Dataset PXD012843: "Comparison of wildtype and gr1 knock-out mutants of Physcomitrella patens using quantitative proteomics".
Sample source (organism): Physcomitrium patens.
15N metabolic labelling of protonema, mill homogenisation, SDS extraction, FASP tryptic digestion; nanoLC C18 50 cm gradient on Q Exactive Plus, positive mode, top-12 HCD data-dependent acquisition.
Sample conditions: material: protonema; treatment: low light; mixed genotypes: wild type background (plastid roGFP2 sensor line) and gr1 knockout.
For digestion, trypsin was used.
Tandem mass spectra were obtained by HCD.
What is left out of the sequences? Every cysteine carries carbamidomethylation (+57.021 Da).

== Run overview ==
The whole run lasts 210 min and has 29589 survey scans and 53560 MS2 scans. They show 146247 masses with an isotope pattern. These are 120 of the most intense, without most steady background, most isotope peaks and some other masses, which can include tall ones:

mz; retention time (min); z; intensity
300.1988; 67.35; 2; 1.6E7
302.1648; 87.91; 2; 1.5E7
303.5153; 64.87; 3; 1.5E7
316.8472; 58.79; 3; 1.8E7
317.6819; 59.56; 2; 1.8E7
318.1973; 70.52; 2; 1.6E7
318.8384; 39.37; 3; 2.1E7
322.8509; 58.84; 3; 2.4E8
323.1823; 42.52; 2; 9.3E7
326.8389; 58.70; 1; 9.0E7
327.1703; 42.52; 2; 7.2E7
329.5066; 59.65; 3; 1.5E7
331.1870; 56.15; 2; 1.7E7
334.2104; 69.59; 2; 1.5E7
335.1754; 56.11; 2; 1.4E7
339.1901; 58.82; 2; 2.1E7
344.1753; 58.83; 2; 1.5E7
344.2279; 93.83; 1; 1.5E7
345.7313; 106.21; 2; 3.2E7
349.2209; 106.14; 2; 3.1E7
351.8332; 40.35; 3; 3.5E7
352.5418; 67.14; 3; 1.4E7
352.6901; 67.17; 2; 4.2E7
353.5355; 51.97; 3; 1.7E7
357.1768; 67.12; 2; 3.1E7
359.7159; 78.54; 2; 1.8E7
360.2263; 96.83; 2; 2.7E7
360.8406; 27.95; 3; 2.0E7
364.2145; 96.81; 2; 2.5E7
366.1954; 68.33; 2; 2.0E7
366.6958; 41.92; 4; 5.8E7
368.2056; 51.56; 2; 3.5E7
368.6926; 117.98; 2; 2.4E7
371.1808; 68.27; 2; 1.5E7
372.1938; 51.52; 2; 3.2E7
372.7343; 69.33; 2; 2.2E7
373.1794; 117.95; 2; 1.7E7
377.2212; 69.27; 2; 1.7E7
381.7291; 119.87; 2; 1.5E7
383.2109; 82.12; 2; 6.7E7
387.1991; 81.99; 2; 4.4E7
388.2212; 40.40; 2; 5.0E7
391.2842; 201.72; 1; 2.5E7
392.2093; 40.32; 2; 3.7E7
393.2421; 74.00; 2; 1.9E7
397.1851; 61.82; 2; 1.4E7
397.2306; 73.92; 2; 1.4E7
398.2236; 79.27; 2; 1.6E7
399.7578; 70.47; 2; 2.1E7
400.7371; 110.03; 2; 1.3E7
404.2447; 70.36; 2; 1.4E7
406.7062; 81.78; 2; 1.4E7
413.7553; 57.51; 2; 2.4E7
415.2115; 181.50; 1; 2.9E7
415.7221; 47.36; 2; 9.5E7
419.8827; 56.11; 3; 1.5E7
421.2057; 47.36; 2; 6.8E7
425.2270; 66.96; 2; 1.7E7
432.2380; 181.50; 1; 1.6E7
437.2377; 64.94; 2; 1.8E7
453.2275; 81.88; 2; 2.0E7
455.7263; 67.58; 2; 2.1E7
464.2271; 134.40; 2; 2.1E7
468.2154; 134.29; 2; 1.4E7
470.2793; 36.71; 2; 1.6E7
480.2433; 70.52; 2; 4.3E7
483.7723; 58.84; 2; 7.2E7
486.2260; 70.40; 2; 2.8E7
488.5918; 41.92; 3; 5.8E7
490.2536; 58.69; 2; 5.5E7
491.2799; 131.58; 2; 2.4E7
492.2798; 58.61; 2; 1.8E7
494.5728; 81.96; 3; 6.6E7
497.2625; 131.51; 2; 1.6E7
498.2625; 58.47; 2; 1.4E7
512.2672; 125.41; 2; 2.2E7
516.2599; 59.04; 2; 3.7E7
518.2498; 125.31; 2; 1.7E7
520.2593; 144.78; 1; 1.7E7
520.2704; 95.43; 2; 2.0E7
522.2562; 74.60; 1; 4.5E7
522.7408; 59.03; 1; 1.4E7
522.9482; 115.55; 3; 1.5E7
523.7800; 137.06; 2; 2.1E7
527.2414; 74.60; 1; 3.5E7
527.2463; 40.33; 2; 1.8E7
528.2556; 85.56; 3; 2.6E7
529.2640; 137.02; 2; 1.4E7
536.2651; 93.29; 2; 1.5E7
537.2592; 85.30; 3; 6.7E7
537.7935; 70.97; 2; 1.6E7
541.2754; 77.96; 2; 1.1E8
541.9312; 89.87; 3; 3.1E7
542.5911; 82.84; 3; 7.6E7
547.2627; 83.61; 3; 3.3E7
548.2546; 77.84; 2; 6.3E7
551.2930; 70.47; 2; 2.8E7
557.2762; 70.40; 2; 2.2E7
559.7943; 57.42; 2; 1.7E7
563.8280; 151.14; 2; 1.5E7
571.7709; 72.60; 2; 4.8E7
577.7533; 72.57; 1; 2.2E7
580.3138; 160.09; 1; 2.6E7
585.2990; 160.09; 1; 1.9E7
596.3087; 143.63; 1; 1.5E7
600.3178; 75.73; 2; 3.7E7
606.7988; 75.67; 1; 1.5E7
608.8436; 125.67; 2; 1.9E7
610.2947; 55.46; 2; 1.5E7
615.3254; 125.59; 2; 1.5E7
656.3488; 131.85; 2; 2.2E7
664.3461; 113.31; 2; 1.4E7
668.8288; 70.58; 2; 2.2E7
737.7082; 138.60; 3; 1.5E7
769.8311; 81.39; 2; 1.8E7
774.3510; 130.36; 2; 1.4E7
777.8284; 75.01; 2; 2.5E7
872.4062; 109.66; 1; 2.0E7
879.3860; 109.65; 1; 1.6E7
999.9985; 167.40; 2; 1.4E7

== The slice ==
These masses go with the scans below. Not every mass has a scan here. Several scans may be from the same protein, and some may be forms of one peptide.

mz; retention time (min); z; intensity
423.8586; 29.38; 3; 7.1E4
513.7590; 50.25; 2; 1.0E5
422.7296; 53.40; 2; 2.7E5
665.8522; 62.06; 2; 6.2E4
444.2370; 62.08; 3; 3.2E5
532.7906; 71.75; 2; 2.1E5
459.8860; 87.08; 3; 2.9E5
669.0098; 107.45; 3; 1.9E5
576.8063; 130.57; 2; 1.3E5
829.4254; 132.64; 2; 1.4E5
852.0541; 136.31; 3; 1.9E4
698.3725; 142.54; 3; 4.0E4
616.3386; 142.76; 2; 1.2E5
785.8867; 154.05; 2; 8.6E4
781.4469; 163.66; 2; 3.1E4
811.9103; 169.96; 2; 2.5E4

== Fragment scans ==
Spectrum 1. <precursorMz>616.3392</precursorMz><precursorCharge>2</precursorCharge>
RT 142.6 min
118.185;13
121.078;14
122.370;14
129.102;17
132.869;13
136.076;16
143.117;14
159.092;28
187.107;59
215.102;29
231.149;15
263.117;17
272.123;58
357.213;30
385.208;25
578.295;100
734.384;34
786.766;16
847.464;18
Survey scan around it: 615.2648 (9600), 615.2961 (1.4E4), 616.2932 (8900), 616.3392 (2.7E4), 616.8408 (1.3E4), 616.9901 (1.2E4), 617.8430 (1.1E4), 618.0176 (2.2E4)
Best candidate: DVGLLGVPGYNK
Probability correct: 0.90
Source protein: EF1Bgamma class glutathione S-transferase (EF1Bgamma4, A9T682)
Fragment annotation: y5+ = 578.295, y7+ = 734.384, y8+ = 847.464, b2+ = 215.102, b3+ = 272.123, b4+ = 385.208, y1-H2O+ = 129.102, a2+ = 187.107, a4+ = 357.213, Y immonium = 136.076

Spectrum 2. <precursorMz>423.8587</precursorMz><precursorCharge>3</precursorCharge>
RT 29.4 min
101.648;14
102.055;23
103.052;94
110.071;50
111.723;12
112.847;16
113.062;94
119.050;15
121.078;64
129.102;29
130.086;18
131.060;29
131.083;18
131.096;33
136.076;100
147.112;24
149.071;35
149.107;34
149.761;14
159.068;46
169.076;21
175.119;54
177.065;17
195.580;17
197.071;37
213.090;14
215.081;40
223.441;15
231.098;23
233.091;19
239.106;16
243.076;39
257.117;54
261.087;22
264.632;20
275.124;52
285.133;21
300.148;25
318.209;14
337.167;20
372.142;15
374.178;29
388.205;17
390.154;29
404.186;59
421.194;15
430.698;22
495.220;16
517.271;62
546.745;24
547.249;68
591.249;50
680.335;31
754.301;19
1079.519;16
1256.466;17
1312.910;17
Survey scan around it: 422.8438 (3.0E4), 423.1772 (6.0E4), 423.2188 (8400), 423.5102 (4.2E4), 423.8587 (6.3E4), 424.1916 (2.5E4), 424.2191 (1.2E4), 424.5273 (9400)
Best candidate: HHDAEYINDR
Probability correct: 0.99
Source protein: HMA domain-containing protein (LOC112283669, A0A2K1KDZ1)
Fragment annotation: y1+ = 175.119, y3+ = 404.186, y4+ = 517.271, y5+ = 680.335, b2+ = 275.124, b3+ = 390.154, b3++ = 195.580, b4++ = 231.098, b2-H2O+ = 257.117, b3-H2O+ = 372.142, E immonium = 102.055, H immonium = 110.071, Y immonium = 136.076

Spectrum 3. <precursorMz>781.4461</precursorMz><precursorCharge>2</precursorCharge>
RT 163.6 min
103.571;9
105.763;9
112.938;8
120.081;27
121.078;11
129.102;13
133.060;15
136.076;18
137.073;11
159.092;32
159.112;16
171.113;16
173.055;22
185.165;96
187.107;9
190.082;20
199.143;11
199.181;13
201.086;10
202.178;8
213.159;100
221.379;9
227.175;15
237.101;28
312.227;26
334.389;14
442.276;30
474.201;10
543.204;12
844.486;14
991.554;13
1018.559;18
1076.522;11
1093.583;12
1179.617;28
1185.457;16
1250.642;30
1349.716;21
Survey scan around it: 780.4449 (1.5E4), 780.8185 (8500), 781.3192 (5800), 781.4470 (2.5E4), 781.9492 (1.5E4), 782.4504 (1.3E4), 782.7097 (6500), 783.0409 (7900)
Best candidate: IVVASTFEQIVLDK
Probability correct: 0.90
Source protein: protein disulfide-isomerase (LOC112294961, A9RDR2)
Fragment annotation: y7+ = 844.486, y8+ = 991.554, y10+ = 1179.617, y11+ = 1250.642, y12+ = 1349.716, b2+ = 213.159, b3+ = 312.227, y1-H2O+ = 129.102, a2+ = 185.165, internal VA = 171.113, internal VV = 199.143, F immonium = 120.081

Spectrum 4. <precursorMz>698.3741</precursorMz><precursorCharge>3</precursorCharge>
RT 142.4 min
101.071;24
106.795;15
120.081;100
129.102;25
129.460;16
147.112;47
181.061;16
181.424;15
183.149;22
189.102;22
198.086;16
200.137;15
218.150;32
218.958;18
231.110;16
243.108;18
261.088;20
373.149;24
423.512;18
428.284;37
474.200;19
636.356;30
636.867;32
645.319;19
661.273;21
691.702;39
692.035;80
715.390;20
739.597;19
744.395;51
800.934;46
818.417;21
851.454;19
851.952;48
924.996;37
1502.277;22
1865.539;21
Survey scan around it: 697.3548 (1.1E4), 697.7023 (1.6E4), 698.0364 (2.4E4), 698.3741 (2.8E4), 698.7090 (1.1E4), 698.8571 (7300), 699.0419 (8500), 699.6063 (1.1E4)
Best candidate: QNFTLTDDRFPLSQPIAK at M+2
Probability correct: 0.90
Source protein: Aldehyde oxidase (LOC112282929, A0A2K1KK97)
Fragment annotation: y1+ = 147.112, y2+ = 218.150, y4+ = 428.284, y11++ = 636.356, y13++ = 744.395, y14++ = 800.934, y15++ = 851.454, y16++ = 924.996, b2+ = 243.108, y1-H2O+ = 129.102, y2-H2O+ = 200.137, b3-NH3+ = 373.149, b4-NH3+ = 474.200, a1+ = 101.071, parent-H2O+++ = 691.702, F immonium = 120.081, parent-H2O+++ iso1 = 692.035, y15++ iso1 = 851.952

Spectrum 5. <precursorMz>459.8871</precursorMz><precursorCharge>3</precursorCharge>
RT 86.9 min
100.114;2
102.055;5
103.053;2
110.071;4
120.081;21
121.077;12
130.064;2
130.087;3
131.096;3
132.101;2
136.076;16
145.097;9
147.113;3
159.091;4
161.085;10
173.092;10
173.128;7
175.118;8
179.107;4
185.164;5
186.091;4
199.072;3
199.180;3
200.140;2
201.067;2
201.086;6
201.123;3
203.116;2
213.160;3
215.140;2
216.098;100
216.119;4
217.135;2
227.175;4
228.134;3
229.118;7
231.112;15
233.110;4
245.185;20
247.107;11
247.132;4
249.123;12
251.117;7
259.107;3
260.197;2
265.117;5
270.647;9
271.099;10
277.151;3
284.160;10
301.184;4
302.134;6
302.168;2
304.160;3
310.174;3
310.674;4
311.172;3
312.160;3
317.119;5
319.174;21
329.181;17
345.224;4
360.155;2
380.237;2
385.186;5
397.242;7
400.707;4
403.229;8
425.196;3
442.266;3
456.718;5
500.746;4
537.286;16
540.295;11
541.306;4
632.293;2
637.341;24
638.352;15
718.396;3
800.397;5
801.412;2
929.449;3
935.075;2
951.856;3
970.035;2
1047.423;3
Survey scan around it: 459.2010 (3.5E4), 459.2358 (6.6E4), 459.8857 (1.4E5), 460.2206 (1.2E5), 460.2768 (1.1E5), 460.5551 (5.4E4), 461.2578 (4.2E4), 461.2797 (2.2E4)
Best candidate: EFTAEYPHVER
Probability correct: 0.99
Source protein: EF1Bgamma class glutathione S-transferase (EF1Bgamma4, A9T682)
Fragment annotation: y1+ = 175.118, y2+ = 304.160, y3+ = 403.229, y4+ = 540.295, y4++ = 270.647, y5+ = 637.341, y5++ = 319.174, y6+ = 800.397, y6++ = 400.707, y7+ = 929.449, y8++ = 500.746, y5-H2O++ = 310.174, y7-NH3++ = 456.718, b2-H2O+ = 259.107, b3-H2O+ = 360.155, a1+ = 102.055, a2+ = 249.123, internal TAE = 302.134, H immonium = 110.071, F immonium = 120.081, Y immonium = 136.076

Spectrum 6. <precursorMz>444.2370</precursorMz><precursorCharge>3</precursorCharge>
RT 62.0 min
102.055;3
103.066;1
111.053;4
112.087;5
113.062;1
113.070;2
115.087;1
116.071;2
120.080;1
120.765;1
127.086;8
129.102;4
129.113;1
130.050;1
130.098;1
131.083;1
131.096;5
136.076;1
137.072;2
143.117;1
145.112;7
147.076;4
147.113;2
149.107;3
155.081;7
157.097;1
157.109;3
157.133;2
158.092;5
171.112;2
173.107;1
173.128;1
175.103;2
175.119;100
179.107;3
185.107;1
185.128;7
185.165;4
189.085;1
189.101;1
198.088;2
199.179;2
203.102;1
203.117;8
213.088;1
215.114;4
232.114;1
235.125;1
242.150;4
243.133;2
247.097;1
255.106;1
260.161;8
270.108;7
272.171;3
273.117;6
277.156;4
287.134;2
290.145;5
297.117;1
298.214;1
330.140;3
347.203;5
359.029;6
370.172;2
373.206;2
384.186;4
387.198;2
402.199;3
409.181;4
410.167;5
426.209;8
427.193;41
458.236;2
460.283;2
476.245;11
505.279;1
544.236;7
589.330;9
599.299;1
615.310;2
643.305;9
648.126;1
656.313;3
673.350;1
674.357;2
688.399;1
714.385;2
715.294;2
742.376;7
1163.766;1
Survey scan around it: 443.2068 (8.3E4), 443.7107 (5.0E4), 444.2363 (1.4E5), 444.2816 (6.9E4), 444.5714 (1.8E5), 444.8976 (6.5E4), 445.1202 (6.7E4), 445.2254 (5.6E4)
Best candidate: EREEVVIETAR
Probability correct: 0.99
Source protein: Aldehyde oxidase (LOC112282929, A0A2K1KK97)
Fragment annotation: y1+ = 175.119, y3+ = 347.203, y4+ = 476.245, y5+ = 589.330, y6+ = 688.399, b4+ = 544.236, b5+ = 643.305, b6+ = 742.376, y1-H2O+ = 157.109, y1-NH3+ = 158.092, y4-H2O+ = 458.236, a1+ = 102.055, a3+ = 387.198, a5+ = 615.310, R-NH3 immonium = 112.087, R immonium = 129.113

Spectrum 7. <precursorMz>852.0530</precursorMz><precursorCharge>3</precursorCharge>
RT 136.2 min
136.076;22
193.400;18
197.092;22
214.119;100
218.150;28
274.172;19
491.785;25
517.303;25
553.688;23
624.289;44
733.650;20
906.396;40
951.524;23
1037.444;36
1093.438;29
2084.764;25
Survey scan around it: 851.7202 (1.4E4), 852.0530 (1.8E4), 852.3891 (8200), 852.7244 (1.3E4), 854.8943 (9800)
Best candidate: VNVDYDTHSFGAPIMNCDEAVAK at M+1
Probability correct: 0.90
Source protein: Aldehyde oxidase (LOC112282929, A0A2K1KK97)
Fragment annotation: y2+ = 218.150, y5+ = 517.303, y8+ = 906.396, y9+ = 1037.444, y11++ = 624.289, b2+ = 214.119, b2-NH3+ = 197.092, Y immonium = 136.076

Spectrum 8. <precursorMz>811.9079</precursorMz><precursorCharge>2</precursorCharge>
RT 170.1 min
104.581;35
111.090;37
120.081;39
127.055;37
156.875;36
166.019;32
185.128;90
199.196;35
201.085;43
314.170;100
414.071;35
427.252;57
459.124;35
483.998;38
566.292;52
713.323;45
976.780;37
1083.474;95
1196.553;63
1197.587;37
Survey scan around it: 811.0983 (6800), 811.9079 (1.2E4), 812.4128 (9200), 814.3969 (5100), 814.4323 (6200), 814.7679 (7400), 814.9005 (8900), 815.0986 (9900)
Best candidate: IAELIDCLESFGAGK
Probability correct: 0.90
Source protein: Aldehyde oxidase (LOC112282929, A0A2K1KK97)
Fragment annotation: y6+ = 566.292, y10+ = 1083.474, y11+ = 1196.553, b2+ = 185.128, b3+ = 314.170, b4+ = 427.252, internal AE = 201.085, F immonium = 120.081

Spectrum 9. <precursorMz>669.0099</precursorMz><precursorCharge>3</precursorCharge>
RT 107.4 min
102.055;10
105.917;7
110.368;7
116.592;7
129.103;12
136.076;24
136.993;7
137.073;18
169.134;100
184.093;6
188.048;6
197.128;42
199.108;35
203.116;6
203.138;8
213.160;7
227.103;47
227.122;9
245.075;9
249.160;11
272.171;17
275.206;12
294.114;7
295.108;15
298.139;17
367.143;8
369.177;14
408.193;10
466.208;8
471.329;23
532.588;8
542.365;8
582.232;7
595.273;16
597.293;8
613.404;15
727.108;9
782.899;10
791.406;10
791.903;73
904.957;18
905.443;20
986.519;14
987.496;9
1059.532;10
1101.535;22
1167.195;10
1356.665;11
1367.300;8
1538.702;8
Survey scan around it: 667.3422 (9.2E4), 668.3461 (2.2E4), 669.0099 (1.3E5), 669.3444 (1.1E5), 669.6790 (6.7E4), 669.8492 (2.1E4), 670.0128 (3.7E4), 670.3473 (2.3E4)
Best candidate: PVPEPEAALDDEEAAPVKK
Probability correct: 0.99
Source protein: EF1Bgamma class glutathione S-transferase (EF1Bgamma4, A9T682)
Fragment annotation: y2+ = 275.206, y4+ = 471.329, y5+ = 542.365, y6+ = 613.404, y9+ = 986.519, y10+ = 1101.535, y15++ = 791.903, y17++ = 904.957, b2+ = 197.128, b8+ = 791.406, y1-H2O+ = 129.103, y15-H2O++ = 782.899, a2+ = 169.134, internal PE-CO = 199.108, internal PE = 227.103, internal DE = 245.075, internal PEA = 298.139, internal PEAA = 369.177, internal PEPEAA = 595.273, E immonium = 102.055

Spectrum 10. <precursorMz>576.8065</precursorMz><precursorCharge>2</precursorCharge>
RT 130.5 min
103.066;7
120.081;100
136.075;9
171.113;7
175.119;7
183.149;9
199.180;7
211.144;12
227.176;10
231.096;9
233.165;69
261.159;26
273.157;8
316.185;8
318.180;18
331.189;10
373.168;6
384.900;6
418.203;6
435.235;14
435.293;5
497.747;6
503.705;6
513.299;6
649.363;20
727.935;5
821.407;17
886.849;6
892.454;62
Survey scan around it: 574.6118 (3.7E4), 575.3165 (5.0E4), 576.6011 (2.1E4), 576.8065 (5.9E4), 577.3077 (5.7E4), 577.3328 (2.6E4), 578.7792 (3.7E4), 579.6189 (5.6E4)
Best candidate: FLAGDLTPYR
Probability correct: 0.99
Source protein: protein disulfide-isomerase (LOC112294961, A9RDR2)
Fragment annotation: y1+ = 175.119, y3+ = 435.235, y5+ = 649.363, y7+ = 821.407, y8+ = 892.454, b2+ = 261.159, y3-NH3+ = 418.203, y5-H2O++ = 316.185, a2+ = 233.165, F immonium = 120.081, Y immonium = 136.075

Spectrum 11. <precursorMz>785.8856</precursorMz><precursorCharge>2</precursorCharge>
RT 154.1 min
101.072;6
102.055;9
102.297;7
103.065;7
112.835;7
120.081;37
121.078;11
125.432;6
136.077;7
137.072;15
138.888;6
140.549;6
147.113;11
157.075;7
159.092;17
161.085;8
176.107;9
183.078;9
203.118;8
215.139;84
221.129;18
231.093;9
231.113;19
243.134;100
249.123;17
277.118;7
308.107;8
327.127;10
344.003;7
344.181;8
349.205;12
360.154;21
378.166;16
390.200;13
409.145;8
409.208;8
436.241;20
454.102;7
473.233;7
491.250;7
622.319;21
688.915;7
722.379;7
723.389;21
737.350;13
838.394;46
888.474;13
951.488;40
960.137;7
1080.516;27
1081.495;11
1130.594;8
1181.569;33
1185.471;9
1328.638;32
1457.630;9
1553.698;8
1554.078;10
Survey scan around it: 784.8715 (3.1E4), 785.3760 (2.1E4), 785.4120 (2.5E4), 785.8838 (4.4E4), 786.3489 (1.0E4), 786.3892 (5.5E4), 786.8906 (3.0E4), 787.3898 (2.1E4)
Best candidate: IEFTEITDWSTTK
Probability correct: 0.99
Source protein: EF1Bgamma class glutathione S-transferase (EF1Bgamma4, A9T682)
Fragment annotation: y1+ = 147.113, y3+ = 349.205, y4+ = 436.241, y5+ = 622.319, y6+ = 737.350, y7+ = 838.394, y9+ = 1080.516, y10+ = 1181.569, y11+ = 1328.638, b2+ = 243.134, b3+ = 390.200, b4+ = 491.250, a2+ = 215.139, internal FT-CO = 221.129, internal FT-H2O = 231.113, internal FT = 249.123, internal EF = 277.118, internal TEI = 344.181, internal EFT-H2O = 360.154, internal EFT = 378.166, E immonium = 102.055, F immonium = 120.081, W immonium = 159.092

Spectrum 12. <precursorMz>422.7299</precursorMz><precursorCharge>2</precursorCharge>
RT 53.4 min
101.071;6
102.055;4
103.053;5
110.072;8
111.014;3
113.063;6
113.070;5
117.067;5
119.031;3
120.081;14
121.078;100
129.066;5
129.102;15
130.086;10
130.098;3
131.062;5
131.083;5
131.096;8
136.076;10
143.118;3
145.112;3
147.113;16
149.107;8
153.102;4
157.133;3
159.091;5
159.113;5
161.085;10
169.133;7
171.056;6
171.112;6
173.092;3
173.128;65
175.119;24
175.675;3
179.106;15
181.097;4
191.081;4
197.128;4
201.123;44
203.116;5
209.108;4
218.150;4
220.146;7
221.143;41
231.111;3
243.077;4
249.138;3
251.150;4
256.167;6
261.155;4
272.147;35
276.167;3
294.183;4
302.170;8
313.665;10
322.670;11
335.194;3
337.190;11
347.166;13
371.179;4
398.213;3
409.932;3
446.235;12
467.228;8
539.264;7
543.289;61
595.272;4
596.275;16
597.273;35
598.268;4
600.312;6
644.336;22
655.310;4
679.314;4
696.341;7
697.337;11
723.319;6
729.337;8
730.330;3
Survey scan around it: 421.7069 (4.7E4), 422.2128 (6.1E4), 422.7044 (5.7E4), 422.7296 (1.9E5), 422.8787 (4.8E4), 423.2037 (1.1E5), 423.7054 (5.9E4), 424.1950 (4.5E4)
Best candidate: SLTPVGDR
Probability correct: 0.95
Source protein: Aldehyde oxidase (LOC112282929, A0A2K1KK97)
Fragment annotation: y1+ = 175.119, y3+ = 347.166, y4+ = 446.235, y5+ = 543.289, y5++ = 272.147, y6+ = 644.336, y6++ = 322.670, b2+ = 201.123, b3+ = 302.170, y6-H2O++ = 313.665, a2+ = 173.128

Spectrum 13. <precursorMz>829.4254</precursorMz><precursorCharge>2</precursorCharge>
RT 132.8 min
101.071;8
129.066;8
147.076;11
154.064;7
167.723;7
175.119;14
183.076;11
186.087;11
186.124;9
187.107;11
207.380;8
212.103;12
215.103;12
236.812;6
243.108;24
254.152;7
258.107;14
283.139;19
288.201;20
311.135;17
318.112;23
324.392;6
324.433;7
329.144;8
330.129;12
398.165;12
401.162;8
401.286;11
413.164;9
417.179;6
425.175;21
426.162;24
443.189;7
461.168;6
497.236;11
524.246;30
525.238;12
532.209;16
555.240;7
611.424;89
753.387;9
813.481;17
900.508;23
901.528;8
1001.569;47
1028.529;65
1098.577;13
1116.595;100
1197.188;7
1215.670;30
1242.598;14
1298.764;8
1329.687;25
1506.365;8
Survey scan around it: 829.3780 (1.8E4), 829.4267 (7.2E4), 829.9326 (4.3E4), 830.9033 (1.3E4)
Best candidate: EAGANVDTSSDPLLLR
Probability correct: 0.99
Source protein: Uroporphyrinogen decarboxylase (LOC112285733, A0A2K1K7K0)
Fragment annotation: y1+ = 175.119, y2+ = 288.201, y3+ = 401.286, y5+ = 611.424, y7+ = 813.481, y8+ = 900.508, y9+ = 1001.569, y10+ = 1116.595, y11+ = 1215.670, y12+ = 1329.687, b3+ = 258.107, b4+ = 329.144, b5+ = 443.189, y10-H2O+ = 1098.577, b2-H2O+ = 183.076, b4-H2O+ = 311.135, b5-H2O+ = 425.175, b5-NH3+ = 426.162, b6-H2O+ = 524.246, b6-NH3+ = 525.238, internal AG-CO = 101.071, internal AG = 129.066, internal AN = 186.087, internal VD-CO = 187.107, internal VD = 215.103, internal GAN = 243.108
Likely also present: AMDVDVPGEEVAAVEK (2+), giving b3+ = 318.112, b4+ = 417.179, b5+ = 532.209, y10+ = 1028.529

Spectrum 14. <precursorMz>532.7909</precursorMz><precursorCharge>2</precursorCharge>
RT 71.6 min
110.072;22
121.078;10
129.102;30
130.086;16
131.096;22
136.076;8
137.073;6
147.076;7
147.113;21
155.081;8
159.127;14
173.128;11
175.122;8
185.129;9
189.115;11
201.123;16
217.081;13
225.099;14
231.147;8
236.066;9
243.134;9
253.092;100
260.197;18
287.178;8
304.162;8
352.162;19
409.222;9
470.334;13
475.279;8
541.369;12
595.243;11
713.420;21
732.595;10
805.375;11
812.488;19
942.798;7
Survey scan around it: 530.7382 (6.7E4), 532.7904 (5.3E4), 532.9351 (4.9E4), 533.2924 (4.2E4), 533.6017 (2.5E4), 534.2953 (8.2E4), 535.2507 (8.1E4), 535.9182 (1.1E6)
Best candidate: DHVGDAPLLK
Probability correct: 0.50
Lower-ranked matches: DHVGDAPLIK, 0.50
Source protein: Uncoupling protein (LOC112278271, A9S7N9)
Fragment annotation (top candidate): y1+ = 147.113, y2+ = 260.197, y4+ = 470.334, y5+ = 541.369, y7+ = 713.420, y8+ = 812.488, y9++ = 475.279, b2+ = 253.092, b3+ = 352.162, b6+ = 595.243, b8+ = 805.375, y1-H2O+ = 129.102, y1-NH3+ = 130.086, a2+ = 225.099, H immonium = 110.072

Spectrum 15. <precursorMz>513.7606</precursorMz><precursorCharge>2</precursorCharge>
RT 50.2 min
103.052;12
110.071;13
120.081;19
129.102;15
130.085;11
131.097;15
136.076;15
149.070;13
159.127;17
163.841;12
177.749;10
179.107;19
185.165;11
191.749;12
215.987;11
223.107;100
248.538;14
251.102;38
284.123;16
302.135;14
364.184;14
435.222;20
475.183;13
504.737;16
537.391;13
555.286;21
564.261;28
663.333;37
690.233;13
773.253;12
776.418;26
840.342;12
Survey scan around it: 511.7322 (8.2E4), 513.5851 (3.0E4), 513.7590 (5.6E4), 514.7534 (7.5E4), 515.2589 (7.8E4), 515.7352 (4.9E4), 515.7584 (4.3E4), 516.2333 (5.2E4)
Best candidate: SYIVEGGSSK
Probability correct: 0.85
Lower-ranked matches: anything else, 0.15
Source protein: Uroporphyrinogen decarboxylase (LOC112285733, A0A2K1K7K0)
Fragment annotation: y5+ = 435.222, y6+ = 564.261, y7+ = 663.333, y8+ = 776.418, b2+ = 251.102, b3+ = 364.184, y1-H2O+ = 129.102, y1-NH3+ = 130.085, a2+ = 223.107, Y immonium = 136.076

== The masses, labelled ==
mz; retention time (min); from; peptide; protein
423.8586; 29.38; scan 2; HHDAEYINDR; HMA domain-containing protein (A0A2K1KDZ1)
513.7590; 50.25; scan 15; SYIVEGGSSK; Uroporphyrinogen decarboxylase (A0A2K1K7K0)
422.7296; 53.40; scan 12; SLTPVGDR; Aldehyde oxidase (A0A2K1KK97)
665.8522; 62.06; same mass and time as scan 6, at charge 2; EREEVVIETAR; Aldehyde oxidase (A0A2K1KK97)
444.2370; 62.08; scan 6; EREEVVIETAR; Aldehyde oxidase (A0A2K1KK97)
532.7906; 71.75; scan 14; DHVGDAPLLK (I or L uncertain); Uncoupling protein (A9S7N9)
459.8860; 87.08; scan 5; EFTAEYPHVER; EF1Bgamma4
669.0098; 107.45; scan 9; PVPEPEAALDDEEAAPVKK; EF1Bgamma4
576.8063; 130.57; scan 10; FLAGDLTPYR; protein disulfide-isomerase (A9RDR2)
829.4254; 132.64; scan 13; EAGANVDTSSDPLLLR; Uroporphyrinogen decarboxylase (A0A2K1K7K0)
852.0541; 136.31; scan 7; VNVDYDTHSFGAPIMNCDEAVAK at M+1; Aldehyde oxidase (A0A2K1KK97)
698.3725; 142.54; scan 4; QNFTLTDDRFPLSQPIAK at M+2; Aldehyde oxidase (A0A2K1KK97)
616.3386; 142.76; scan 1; DVGLLGVPGYNK; EF1Bgamma4
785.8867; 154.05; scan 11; IEFTEITDWSTTK; EF1Bgamma4
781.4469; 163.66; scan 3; IVVASTFEQIVLDK; protein disulfide-isomerase (A9RDR2)
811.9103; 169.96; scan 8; IAELIDCLESFGAGK; Aldehyde oxidase (A0A2K1KK97)

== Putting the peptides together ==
- Scans 1, 5, 9 and 11: 4 peptides of EF1Bgamma class glutathione S-transferase (EF1Bgamma4, A9T682). These scans cover residues 29-41, 79-90, 177-187 and 249-267 of its 428 residues.
- Scans 3 and 10: 2 peptides of protein disulfide-isomerase (LOC112294961, A9RDR2). These scans cover residues 389-398 and 413-426 of its 557 residues.
- Scans 4, 6, 7, 8 and 12: 5 peptides of Aldehyde oxidase (LOC112282929, A0A2K1KK97). These scans cover residues 145-152, 338-352, 480-490, 578-595 and 704-726 of its 1363 residues.
- Scans 13 and 15: 2 peptides of Uroporphyrinogen decarboxylase (LOC112285733, A0A2K1K7K0). These scans cover residues 59-74 and 216-225 of its 410 residues.